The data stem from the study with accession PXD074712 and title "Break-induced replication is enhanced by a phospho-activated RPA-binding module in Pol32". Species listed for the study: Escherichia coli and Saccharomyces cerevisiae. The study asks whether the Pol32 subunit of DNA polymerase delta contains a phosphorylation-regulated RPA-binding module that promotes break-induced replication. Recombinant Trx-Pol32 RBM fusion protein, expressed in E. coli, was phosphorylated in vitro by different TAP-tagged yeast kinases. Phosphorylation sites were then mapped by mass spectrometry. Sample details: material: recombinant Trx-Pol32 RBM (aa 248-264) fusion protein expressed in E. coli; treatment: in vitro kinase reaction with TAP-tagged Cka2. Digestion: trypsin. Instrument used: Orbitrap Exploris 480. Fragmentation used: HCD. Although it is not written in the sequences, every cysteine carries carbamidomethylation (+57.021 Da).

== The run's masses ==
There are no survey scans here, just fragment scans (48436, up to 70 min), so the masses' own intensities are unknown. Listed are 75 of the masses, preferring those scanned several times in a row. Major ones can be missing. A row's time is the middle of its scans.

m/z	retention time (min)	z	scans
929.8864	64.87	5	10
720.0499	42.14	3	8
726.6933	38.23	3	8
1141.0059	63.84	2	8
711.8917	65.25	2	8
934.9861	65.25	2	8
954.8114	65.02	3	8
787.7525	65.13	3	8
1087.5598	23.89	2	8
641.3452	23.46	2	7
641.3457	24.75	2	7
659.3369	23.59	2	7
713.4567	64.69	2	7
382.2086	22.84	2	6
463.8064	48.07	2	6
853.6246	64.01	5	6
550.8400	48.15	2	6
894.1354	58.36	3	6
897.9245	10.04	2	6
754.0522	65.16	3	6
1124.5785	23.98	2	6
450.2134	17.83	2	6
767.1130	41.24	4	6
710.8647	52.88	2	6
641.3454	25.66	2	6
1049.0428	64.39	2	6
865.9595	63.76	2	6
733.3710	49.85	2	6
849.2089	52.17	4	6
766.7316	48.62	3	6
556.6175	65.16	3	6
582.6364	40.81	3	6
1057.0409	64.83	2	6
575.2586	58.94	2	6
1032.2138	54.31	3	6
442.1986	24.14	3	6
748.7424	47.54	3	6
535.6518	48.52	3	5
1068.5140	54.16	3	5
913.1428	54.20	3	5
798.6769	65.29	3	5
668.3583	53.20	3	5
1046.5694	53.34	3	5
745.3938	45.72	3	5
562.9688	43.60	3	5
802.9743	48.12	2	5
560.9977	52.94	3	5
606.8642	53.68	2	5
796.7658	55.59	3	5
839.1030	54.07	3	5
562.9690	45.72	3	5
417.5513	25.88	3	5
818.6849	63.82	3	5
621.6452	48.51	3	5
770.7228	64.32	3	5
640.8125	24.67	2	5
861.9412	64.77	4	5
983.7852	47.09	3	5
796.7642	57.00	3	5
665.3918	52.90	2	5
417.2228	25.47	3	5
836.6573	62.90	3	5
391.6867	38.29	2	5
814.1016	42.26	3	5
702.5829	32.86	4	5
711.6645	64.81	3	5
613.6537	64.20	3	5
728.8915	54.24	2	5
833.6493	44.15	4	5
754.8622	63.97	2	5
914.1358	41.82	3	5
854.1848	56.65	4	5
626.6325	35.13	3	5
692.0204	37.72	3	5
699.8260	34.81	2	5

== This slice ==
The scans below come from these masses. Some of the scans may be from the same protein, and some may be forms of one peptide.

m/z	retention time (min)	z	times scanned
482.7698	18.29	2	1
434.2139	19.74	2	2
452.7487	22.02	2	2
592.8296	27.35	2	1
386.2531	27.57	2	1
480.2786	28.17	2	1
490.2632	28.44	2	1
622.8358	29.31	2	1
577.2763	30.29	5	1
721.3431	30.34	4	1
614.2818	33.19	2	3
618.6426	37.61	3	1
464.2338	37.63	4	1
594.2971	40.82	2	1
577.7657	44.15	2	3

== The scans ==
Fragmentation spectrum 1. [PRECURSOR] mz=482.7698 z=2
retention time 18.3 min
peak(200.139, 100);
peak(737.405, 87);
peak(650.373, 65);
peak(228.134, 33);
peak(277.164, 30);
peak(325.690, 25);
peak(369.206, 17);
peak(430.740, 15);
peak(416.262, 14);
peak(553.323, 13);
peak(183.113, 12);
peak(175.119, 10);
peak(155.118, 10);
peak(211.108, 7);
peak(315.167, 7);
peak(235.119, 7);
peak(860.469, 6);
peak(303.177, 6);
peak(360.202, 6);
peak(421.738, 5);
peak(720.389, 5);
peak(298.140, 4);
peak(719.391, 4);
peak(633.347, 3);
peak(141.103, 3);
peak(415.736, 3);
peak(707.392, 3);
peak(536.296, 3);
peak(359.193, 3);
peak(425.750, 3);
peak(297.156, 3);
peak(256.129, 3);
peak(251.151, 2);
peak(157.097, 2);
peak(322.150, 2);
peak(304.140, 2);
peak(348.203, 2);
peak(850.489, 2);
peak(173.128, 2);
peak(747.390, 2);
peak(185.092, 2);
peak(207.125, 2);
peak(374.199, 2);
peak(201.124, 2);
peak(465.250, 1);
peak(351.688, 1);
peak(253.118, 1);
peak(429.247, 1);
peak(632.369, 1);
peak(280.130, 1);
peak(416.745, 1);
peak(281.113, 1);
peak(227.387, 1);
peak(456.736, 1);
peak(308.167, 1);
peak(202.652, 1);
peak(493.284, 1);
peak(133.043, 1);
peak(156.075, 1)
Call: NISPHLQR
Estimated probability: 0.99
Source protein: UPF0227 protein YcfP (ycfP, P0A8E3)
Assigned peaks: y1 = 175.12, y2 = 303.18, y3 = 416.26, y4 = 553.32, y4++ = 277.16, y5 = 650.37, y5++ = 325.69, y6 = 737.41, y6++ = 369.21, y7 = 850.49, y7++ = 425.75, b2 = 228.13, b3 = 315.17, y4-NH3 = 536.30, y5-NH3 = 633.35, y6-H2O = 719.39, y6-H2O++ = 360.20, y7-H2O++ = 416.75, b2-NH3 = 211.11, b3-H2O = 297.16, b3-NH3 = 298.14, a2 = 200.14, internal SP-CO = 157.10, internal IS-CO = 173.13, internal IS-H2O = 183.11, internal SP = 185.09, internal IS = 201.12, internal PH-CO = 207.13, internal PH = 235.12, internal HL = 251.15, internal SPH-H2O = 304.14, internal SPH = 322.15, internal PHL = 348.20

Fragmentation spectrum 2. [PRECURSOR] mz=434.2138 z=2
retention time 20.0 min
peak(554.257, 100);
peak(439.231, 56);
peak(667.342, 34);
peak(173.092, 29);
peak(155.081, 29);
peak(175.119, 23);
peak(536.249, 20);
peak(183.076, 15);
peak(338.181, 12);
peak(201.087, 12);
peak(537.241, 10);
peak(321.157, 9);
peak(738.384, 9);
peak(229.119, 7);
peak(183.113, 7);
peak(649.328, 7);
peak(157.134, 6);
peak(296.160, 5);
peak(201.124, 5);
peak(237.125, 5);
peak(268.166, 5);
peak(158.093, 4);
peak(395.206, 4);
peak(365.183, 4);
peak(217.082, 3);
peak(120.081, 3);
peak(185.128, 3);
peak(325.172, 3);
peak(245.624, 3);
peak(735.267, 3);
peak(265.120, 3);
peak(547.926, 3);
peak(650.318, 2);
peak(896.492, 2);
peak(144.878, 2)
Call: EALDTYR
Estimated probability: 0.99
Source protein: Ribosome assembly factor MRT4 (MRT4, P33201, Saccharomyces cerevisiae)
Assigned peaks: y1 = 175.12, y2 = 338.18, y3 = 439.23, y4 = 554.26, y5 = 667.34, y6 = 738.38, b2 = 201.09, y1-NH3 = 158.09, y2-NH3 = 321.16, y4-H2O = 536.25, y5-H2O = 649.33, y5-NH3 = 650.32, y5-H2O++ = 325.17, b2-H2O = 183.08, b3-H2O = 296.16, a2 = 173.09, internal AL-CO = 157.13, internal AL = 185.13, internal LD-CO = 201.12, internal DT = 217.08, internal LD = 229.12, internal TY-CO = 237.13, internal TY = 265.12

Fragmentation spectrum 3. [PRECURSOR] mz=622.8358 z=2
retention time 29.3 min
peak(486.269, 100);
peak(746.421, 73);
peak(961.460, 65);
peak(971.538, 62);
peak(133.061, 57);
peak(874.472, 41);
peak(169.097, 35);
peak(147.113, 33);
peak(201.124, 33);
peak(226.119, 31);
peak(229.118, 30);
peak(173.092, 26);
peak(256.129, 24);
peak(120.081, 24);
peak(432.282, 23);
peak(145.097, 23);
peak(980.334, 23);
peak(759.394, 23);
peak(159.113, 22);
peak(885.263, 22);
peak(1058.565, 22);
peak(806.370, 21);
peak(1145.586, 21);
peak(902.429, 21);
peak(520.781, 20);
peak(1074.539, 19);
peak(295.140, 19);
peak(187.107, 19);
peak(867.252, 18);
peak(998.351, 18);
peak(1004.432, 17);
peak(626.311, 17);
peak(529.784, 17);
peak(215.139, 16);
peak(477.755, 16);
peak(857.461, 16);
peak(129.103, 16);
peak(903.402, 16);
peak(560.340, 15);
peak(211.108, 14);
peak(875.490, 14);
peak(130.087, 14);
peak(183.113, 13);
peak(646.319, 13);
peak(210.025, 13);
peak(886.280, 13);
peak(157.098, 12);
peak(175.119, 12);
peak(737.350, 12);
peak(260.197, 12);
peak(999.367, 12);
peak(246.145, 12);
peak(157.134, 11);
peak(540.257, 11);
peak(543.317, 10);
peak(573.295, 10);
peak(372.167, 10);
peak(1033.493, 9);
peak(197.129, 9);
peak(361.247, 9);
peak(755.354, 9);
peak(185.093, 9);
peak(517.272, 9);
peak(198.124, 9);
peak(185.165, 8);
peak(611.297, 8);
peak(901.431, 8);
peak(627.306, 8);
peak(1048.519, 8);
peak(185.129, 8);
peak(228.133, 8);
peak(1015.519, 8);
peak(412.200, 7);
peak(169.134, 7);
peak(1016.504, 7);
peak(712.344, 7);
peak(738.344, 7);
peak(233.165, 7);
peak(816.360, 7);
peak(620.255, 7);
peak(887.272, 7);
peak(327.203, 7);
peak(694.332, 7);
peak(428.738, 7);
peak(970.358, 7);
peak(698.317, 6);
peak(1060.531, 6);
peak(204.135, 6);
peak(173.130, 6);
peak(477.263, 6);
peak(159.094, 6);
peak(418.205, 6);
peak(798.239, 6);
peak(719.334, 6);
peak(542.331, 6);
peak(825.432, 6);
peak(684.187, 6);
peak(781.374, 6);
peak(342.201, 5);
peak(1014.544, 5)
Call: VSSPQWQATLK
Estimated probability: 0.99
Source protein: Malate:quinone oxidoreductase (mqo, Q8XE45)
Assigned peaks: y1 = 147.11, y2 = 260.20, y3 = 361.25, y4 = 432.28, y5 = 560.34, y6 = 746.42, y7 = 874.47, y8 = 971.54, y8++ = 486.27, y9 = 1058.57, y9++ = 529.78, y10 = 1145.59, y10++ = 573.30, b2 = 187.11, y1-H2O = 129.10, y1-NH3 = 130.09, y5-H2O = 542.33, y5-NH3 = 543.32, y7-NH3 = 857.46, y7-H2O++ = 428.74, y8-H2O++ = 477.26, y8-NH3++ = 477.76, y9-H2O++ = 520.78, b2-H2O = 169.10, b3-H2O = 256.13, a2 = 159.11, a3 = 246.15, internal PQW = 412.20, internal PQWQ = 540.26, internal PQWQA = 611.30, internal PQWQAT = 712.34, immonium W = 159.09

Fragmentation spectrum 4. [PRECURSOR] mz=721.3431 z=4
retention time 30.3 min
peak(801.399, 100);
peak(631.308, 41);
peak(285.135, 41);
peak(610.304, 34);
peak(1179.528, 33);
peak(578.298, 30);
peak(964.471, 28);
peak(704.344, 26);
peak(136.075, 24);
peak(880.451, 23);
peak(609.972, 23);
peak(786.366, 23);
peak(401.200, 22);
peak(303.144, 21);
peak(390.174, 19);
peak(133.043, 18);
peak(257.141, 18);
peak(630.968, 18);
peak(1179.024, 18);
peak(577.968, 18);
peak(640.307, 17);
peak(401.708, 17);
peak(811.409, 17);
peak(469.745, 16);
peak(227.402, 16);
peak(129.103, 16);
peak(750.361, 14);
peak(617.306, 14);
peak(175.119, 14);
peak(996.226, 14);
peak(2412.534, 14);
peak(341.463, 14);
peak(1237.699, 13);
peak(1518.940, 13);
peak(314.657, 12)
Call: HFLKPWEPVRDESHCYPSGWQAR
Estimated probability: 0.90
Source protein: [Ribosomal protein uS5]-alanine N-acetyltransferase (rimJ, P0A949)
Assigned peaks: y1 = 175.12, y5 = 617.31, y6 = 704.34, y7 = 801.40, y7++ = 401.20, y8 = 964.47, y19++ = 1179.02, y19+++ = 786.37, b2 = 285.14, b7++ = 469.75, b13++ = 811.41, b15+++ = 640.31, a2 = 257.14, immonium C(cam) = 133.04, immonium Y = 136.08, y19++ 13C = 1179.53

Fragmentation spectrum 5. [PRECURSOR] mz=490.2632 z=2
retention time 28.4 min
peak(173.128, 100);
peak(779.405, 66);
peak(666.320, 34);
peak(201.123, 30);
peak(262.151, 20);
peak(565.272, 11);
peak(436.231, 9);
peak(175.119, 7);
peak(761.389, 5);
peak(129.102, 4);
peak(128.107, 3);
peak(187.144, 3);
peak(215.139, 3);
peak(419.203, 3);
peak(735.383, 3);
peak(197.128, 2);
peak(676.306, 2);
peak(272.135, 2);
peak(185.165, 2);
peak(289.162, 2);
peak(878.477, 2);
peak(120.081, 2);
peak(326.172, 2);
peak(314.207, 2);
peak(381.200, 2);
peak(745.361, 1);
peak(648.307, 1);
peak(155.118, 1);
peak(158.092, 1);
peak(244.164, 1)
Call: TVLTEFNR
Estimated probability: 0.99
Source protein: DNA gyrase subunit A (gyrA, P0AES4)
Assigned peaks: y1 = 175.12, y2 = 289.16, y3 = 436.23, y4 = 565.27, y5 = 666.32, y6 = 779.41, y7 = 878.48, b2 = 201.12, b3 = 314.21, y1-NH3 = 158.09, y2-NH3 = 272.14, y3-NH3 = 419.20, y5-H2O = 648.31, y6-H2O = 761.39, y6-H2O++ = 381.20, a2 = 173.13, internal LT-CO = 187.14, internal LT-H2O = 197.13, internal LT = 215.14, immonium F = 120.08

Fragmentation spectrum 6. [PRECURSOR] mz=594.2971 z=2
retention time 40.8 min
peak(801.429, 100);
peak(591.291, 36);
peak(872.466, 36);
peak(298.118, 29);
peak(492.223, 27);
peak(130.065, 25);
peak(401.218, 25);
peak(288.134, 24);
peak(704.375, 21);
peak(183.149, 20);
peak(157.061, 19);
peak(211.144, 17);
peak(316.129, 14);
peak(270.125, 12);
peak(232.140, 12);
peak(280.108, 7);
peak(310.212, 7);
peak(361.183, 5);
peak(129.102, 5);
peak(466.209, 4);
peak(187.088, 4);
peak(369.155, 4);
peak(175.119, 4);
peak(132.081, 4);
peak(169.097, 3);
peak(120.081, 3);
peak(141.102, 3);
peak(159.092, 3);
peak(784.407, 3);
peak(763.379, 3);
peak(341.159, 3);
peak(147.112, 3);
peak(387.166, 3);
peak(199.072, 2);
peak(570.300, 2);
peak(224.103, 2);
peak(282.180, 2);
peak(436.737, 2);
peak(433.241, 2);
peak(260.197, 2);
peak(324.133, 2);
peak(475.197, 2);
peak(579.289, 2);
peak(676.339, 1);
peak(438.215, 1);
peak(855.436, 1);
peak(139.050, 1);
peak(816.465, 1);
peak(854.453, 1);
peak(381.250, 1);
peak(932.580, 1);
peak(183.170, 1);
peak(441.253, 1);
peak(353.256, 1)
Call: EWAPLVMEGR
Estimated probability: 0.99
Source protein: Malate:quinone oxidoreductase (mqo, Q8XE45)
Assigned peaks: y1 = 175.12, y2 = 232.14, y3 = 361.18, y4 = 492.22, y5 = 591.29, y6 = 704.38, y7 = 801.43, y7++ = 401.22, y8 = 872.47, y8++ = 436.74, b2 = 316.13, b3 = 387.17, y4-NH3 = 475.20, y7-NH3 = 784.41, y8-H2O = 854.45, y8-NH3 = 855.44, b2-H2O = 298.12, b3-H2O = 369.16, b4-H2O = 466.21, b5-H2O = 579.29, a2 = 288.13, internal AP-CO = 141.10, internal AP = 169.10, internal PL-CO = 183.15, internal PL = 211.14, internal APL = 282.18, internal PLV = 310.21, internal APLV = 381.25, internal PLVM = 441.25, internal PLVME = 570.30, immonium W = 159.09

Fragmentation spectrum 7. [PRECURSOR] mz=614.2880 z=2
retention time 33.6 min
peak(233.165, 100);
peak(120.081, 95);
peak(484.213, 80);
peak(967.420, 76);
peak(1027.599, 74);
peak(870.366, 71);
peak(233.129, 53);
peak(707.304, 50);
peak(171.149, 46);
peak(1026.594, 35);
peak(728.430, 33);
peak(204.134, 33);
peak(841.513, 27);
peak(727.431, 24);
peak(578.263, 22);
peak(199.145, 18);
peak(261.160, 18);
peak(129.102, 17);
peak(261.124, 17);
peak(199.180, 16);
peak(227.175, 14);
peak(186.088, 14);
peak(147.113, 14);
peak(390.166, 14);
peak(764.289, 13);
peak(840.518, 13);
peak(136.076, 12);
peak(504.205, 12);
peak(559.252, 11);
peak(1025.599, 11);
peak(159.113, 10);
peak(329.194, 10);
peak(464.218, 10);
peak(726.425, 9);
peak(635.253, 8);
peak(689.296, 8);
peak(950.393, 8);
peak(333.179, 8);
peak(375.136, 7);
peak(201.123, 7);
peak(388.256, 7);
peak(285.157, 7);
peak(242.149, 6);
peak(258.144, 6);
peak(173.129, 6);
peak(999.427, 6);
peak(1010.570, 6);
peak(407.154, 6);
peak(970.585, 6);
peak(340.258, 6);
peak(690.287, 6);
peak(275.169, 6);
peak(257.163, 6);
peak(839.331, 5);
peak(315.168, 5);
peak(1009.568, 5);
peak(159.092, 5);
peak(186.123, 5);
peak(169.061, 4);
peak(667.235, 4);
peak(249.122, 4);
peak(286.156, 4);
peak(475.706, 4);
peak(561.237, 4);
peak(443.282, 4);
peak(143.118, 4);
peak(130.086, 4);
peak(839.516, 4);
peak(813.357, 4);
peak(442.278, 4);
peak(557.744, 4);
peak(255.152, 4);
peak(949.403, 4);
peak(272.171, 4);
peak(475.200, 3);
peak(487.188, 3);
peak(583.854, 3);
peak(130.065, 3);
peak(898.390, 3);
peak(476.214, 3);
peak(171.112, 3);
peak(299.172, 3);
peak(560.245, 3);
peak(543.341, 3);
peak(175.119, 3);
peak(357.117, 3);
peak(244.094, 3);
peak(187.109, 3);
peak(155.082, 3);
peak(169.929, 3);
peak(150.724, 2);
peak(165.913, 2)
Call: LFPYENMEGK
Estimated probability: 0.99
Source protein: UPF0227 protein YcfP (ycfP, P0A8E3)
Assigned peaks: y1 = 147.11, y2 = 204.13, y3 = 333.18, y4 = 464.22, y5 = 578.26, y6 = 707.30, y7 = 870.37, y8 = 967.42, y8++ = 484.21, y9++ = 557.74, b2 = 261.16, y1-H2O = 129.10, y1-NH3 = 130.09, y2-H2O = 186.12, y2-NH3 = 187.11, y3-H2O = 315.17, y5-H2O = 560.25, y5-NH3 = 561.24, y6-H2O = 689.30, y8-H2O = 949.40, y8-NH3 = 950.39, a2 = 233.17, internal PY-CO = 233.13, internal EN = 244.09, internal PY = 261.12, internal ENM = 375.14, internal PYE = 390.17, internal YEN = 407.15, internal PYENM = 635.25, internal PYENME = 764.29, immonium F = 120.08, immonium Y = 136.08

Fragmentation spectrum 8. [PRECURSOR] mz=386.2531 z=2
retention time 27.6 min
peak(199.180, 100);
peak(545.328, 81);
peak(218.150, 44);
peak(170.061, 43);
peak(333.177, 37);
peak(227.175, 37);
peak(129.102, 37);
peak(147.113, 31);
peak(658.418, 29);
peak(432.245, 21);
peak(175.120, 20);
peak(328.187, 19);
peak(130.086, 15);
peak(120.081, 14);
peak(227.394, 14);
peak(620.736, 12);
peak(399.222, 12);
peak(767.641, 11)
Call: ILIVDAK
Estimated probability: 0.99
Source protein: Type IV methyl-directed restriction enzyme EcoKMcrBC (mcrC, P15006)
Assigned peaks: y1 = 147.11, y2 = 218.15, y3 = 333.18, y4 = 432.25, y5 = 545.33, y6 = 658.42, b2 = 227.18, y1-H2O = 129.10, y1-NH3 = 130.09, a2 = 199.18, internal IVD = 328.19, internal IVDA = 399.22

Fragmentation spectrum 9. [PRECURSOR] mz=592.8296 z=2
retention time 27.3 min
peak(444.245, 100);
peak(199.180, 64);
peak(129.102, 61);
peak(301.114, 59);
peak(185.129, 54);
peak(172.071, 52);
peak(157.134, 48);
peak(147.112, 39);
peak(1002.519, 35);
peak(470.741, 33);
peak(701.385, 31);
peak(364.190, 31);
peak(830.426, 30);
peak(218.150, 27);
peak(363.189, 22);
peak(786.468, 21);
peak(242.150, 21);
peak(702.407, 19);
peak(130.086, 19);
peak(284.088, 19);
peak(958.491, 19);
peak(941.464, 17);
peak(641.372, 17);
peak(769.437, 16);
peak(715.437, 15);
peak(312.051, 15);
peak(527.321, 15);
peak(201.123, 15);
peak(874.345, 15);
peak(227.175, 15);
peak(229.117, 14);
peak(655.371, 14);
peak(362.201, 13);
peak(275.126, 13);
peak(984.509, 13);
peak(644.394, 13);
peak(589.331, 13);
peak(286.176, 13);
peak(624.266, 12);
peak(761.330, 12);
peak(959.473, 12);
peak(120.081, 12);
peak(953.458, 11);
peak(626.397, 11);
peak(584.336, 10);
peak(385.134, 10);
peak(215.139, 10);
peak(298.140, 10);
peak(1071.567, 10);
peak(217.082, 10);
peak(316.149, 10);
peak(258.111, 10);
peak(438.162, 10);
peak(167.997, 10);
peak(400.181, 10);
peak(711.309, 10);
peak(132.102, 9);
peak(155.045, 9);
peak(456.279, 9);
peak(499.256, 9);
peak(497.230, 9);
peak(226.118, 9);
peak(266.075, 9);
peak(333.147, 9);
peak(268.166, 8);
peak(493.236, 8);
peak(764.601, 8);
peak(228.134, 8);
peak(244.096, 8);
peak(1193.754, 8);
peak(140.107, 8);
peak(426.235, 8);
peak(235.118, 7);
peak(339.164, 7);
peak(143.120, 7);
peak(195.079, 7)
Call: LLQESGIPEAK
Estimated probability: 0.99
Source protein: Malate:quinone oxidoreductase (mqo, Q8XE45)
Assigned peaks: y1 = 147.11, y2 = 218.15, y4 = 444.25, y7 = 701.39, y8 = 830.43, y9 = 958.49, y10 = 1071.57, b2 = 227.18, y1-H2O = 129.10, y1-NH3 = 130.09, y2-NH3 = 201.12, y4-H2O = 426.24, y9-NH3 = 941.46, y9-H2O++ = 470.74, a2 = 199.18, internal GIP = 268.17, internal PEA = 298.14

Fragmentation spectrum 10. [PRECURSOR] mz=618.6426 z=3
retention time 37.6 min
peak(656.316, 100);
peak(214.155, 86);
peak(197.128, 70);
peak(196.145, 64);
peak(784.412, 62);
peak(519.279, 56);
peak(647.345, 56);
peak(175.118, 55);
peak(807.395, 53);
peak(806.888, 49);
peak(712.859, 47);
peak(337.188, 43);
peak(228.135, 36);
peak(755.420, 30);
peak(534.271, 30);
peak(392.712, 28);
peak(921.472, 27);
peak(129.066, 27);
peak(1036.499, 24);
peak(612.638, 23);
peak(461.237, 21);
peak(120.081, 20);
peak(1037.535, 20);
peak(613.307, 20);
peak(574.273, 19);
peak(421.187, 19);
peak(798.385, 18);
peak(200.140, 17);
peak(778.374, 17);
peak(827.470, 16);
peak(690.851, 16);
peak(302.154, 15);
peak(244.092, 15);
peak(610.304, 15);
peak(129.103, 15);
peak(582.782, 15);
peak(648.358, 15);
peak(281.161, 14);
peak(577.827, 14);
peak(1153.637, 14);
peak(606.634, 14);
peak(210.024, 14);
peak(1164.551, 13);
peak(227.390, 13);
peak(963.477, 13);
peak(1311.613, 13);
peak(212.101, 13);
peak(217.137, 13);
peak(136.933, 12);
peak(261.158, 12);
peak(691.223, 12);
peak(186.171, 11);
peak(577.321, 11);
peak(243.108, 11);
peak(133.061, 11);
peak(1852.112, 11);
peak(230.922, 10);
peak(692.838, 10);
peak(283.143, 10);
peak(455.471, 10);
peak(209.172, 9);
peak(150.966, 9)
Call: QIGMIFQDHHLLMDR
Estimated probability: 0.99
Source protein: Cell division ATP-binding protein FtsE (ftsE, P0A9R9)
Assigned peaks: y1 = 175.12, y3 = 421.19, y4 = 534.27, y6 = 784.41, y6++ = 392.71, y7 = 921.47, y7++ = 461.24, y8 = 1036.50, y9 = 1164.55, y9++ = 582.78, y10 = 1311.61, y10++ = 656.32, y11++ = 712.86, y12++ = 778.37, y13++ = 806.89, y9-NH3++ = 574.27, y13-NH3++ = 798.39, b3-H2O = 281.16, a2 = 214.16, parent-H2O+++ = 612.64, internal QD = 244.09, internal IF = 261.16, internal IGM = 302.15, immonium F = 120.08, y13++ 13C = 807.40

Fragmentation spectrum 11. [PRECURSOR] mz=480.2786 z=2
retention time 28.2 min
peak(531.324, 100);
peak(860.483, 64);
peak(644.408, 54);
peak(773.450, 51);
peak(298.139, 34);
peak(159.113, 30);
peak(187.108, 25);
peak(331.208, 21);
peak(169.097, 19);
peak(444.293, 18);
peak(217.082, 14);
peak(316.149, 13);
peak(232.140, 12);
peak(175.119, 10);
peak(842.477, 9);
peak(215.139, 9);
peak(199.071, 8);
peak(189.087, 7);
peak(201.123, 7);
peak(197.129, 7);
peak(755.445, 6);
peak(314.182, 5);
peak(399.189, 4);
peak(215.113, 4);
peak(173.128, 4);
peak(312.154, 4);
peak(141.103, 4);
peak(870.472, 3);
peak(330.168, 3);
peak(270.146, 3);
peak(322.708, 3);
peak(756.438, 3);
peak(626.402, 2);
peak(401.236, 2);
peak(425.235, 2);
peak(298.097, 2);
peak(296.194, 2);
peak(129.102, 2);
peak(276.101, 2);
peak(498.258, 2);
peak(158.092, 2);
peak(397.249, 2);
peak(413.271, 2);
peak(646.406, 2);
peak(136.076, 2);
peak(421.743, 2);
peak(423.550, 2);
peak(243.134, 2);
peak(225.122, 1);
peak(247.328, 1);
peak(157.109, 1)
Call: VSEISIVGR
Estimated probability: 0.99
Source protein: DNA gyrase subunit A (gyrA, P0AES4)
Assigned peaks: y1 = 175.12, y2 = 232.14, y3 = 331.21, y4 = 444.29, y5 = 531.32, y6 = 644.41, y6++ = 322.71, y7 = 773.45, y8 = 860.48, b2 = 187.11, b3 = 316.15, y1-H2O = 157.11, y1-NH3 = 158.09, y2-NH3 = 215.11, y3-NH3 = 314.18, y6-H2O = 626.40, y7-H2O = 755.45, y8-H2O = 842.48, y8-H2O++ = 421.74, b2-H2O = 169.10, b3-H2O = 298.14, b5-H2O = 498.26, a2 = 159.11, internal IS-CO = 173.13, internal SE-CO = 189.09, internal SE-H2O = 199.07, internal IS = 201.12, internal EI-CO = 215.14, internal SE = 217.08, internal EI-H2O = 225.12, internal EI = 243.13, internal SEI-H2O = 312.15, internal SEI = 330.17

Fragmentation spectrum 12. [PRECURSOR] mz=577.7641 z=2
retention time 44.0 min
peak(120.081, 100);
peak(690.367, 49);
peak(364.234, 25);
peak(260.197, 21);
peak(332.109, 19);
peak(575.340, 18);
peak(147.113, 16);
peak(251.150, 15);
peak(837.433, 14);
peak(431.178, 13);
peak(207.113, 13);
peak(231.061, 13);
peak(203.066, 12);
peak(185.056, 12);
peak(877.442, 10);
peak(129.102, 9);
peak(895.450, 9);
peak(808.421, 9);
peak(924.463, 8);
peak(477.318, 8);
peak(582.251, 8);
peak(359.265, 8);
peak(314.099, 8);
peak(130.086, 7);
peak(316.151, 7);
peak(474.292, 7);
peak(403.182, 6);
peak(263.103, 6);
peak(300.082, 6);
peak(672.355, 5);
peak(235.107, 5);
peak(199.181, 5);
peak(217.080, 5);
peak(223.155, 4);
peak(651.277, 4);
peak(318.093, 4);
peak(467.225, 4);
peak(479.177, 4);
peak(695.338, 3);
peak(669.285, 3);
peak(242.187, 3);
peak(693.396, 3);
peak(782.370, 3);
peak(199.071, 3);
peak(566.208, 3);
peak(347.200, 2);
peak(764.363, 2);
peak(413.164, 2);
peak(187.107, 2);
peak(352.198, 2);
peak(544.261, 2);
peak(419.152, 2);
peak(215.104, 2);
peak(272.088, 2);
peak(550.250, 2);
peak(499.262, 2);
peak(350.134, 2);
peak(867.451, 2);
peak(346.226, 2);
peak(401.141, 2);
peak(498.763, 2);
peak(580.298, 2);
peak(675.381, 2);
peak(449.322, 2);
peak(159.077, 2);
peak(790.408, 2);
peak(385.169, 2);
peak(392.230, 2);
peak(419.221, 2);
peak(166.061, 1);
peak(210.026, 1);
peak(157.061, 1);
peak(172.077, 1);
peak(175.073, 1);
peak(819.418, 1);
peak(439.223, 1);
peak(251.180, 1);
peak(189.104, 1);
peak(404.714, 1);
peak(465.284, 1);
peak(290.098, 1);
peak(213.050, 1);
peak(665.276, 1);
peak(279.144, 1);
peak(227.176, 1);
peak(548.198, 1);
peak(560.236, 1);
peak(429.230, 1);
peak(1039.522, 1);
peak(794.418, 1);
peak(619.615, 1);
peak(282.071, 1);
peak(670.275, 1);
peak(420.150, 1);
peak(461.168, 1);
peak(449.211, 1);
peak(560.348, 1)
Call: no peptide assigned
A peptide near this m/z would explain some peaks: IIHLTDDSFDTDVLK, 3+, precursor 577.96. Ions: y1 = 147.11, b2 = 227.18, y2 = 260.20, y3 = 359.27, b3 = 364.23, y4 = 474.29, b4 = 477.32, y5 = 575.34, y6 = 690.37, b6 = 693.40, b7 = 808.42, y7 = 837.43, b8 = 895.45, y8 = 924.46

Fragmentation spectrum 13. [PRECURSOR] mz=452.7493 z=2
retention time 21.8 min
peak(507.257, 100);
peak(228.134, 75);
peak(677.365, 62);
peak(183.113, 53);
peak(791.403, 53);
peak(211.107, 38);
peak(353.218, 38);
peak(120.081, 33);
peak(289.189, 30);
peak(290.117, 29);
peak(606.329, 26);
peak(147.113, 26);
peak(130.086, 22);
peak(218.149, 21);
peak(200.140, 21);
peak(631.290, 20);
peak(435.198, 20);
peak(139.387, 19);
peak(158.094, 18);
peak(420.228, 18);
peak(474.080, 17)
Call: LNAVSMAAK
Estimated probability: 0.99
Source protein: Malate:quinone oxidoreductase (mqo, Q8XE45)
Assigned peaks: y1 = 147.11, y2 = 218.15, y3 = 289.19, y4 = 420.23, y5 = 507.26, y6 = 606.33, y7 = 677.37, y8 = 791.40, b2 = 228.13, y1-NH3 = 130.09, b2-NH3 = 211.11, a2 = 200.14, internal SMA = 290.12

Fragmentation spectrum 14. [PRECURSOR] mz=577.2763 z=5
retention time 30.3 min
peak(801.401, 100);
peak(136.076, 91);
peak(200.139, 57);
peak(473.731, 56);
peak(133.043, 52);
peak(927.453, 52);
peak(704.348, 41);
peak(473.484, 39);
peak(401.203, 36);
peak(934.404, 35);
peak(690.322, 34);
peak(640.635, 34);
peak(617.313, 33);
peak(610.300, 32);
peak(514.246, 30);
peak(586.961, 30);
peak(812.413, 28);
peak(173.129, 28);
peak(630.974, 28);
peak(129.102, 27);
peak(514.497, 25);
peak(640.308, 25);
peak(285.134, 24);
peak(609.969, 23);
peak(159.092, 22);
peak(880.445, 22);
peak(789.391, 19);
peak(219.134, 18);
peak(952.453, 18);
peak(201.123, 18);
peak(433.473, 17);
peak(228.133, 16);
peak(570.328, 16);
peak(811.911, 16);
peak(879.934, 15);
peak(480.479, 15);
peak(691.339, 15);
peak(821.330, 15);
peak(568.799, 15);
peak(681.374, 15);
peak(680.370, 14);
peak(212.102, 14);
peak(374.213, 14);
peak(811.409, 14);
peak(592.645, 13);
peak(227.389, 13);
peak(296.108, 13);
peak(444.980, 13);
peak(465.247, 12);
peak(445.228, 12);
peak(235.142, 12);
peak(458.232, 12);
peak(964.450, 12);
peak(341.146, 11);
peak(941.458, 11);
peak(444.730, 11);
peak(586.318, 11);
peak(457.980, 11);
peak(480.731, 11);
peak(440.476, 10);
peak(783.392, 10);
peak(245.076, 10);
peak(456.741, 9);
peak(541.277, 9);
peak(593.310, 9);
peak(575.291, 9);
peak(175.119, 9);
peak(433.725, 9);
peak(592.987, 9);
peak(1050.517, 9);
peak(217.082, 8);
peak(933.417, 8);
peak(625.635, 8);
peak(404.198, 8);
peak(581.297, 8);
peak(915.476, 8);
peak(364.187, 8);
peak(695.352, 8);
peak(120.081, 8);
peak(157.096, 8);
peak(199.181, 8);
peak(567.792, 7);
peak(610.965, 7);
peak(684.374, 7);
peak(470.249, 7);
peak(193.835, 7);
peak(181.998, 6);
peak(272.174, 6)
Same neutral mass as scan 4, in a different charge state and at about the same time. The peaks in common include that scan's b13++, b15+++, y1, y5, y6, y7, y7++ and y8.
Call: HFLKPWEPVRDESHCYPSGWQAR
Estimated probability: 0.90
Source protein: [Ribosomal protein uS5]-alanine N-acetyltransferase (rimJ, P0A949)
Assigned peaks: y1 = 175.12, y3 = 374.21, y5 = 617.31, y6 = 704.35, y7 = 801.40, y7++ = 401.20, y8 = 964.45, b2 = 285.13, b13++ = 811.41, b13+++ = 541.28, b14++ = 879.93, b14+++ = 586.96, b15+++ = 640.31, y7-H2O = 783.39, y8-H2O++ = 473.73, immonium F = 120.08, immonium C(cam) = 133.04, immonium Y = 136.08, immonium W = 159.09, b13++ 13C = 811.91, b13++ 13C2 = 812.41
Probably co-isolated: SLYVDTAPMR, 2+, precursor 576.79. Ions: b2 = 201.12, b3 = 364.19, y6 = 690.32, y7 = 789.39, y8 = 952.45

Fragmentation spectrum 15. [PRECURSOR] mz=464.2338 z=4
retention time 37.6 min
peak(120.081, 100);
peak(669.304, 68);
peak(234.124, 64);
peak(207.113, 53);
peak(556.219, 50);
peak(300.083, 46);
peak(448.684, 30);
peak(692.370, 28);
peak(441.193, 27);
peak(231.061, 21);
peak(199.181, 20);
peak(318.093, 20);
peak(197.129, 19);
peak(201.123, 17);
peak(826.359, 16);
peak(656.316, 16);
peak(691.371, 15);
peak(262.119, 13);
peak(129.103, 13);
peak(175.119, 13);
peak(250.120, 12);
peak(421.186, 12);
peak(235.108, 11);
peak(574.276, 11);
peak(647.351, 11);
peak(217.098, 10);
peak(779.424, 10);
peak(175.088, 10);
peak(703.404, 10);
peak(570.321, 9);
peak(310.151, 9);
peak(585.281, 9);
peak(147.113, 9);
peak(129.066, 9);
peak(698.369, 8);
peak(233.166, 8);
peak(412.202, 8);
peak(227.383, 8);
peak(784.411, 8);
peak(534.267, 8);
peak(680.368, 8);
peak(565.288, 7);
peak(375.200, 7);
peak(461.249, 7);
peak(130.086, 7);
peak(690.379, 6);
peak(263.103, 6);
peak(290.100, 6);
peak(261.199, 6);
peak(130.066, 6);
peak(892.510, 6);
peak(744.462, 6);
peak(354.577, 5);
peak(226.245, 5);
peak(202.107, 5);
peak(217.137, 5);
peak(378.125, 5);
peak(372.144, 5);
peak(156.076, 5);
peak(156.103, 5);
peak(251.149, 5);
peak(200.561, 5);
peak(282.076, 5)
Same neutral mass as scan 10, at another charge and at about the same time. Shared peaks include that scan's y1, y3, y4, y6, y7++ and y10++.
Call: QIGMIFQDHHLLMDR
Estimated probability: 0.99
Source protein: Cell division ATP-binding protein FtsE (ftsE, P0A9R9)
Assigned peaks: y1 = 175.12, y3 = 421.19, y4 = 534.27, y5 = 647.35, y6 = 784.41, y7++ = 461.25, y10++ = 656.32, y9-NH3++ = 574.28, b4-H2O = 412.20, immonium F = 120.08

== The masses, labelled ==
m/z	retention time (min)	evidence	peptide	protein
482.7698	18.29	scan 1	NISPHLQR	ycfP
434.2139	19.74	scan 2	EALDTYR	MRT4
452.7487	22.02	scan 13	LNAVSMAAK	mqo
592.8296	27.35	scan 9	LLQESGIPEAK	mqo
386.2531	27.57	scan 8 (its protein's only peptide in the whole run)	ILIVDAK	mcrC (rests on one peptide)
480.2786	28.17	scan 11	VSEISIVGR	gyrA
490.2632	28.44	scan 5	TVLTEFNR	gyrA
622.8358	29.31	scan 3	VSSPQWQATLK	mqo
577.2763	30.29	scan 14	HFLKPWEPVRDESHCYPSGWQAR	rimJ
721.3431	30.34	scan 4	HFLKPWEPVRDESHCYPSGWQAR	rimJ
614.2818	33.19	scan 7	LFPYENMEGK	ycfP
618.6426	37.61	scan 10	QIGMIFQDHHLLMDR	ftsE
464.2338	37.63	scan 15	QIGMIFQDHHLLMDR	ftsE
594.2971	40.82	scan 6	EWAPLVMEGR	mqo
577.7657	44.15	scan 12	unknown	-

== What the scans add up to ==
- Scans 1 and 7: 2 peptides of UPF0227 protein YcfP (ycfP, P0A8E3). These scans cover residues 92-101 and 165-172 of its 180 residues.
- Scans 3, 6, 9 and 13: 4 peptides of Malate:quinone oxidoreductase (mqo, Q8XE45). These scans cover residues 15-23, 180-189, 275-285 and 478-488 of its 548 residues.
- Scans 5 and 11: 2 peptides of DNA gyrase subunit A (gyrA, P0AES4). These scans cover residues 658-665 and 809-817 of its 875 residues.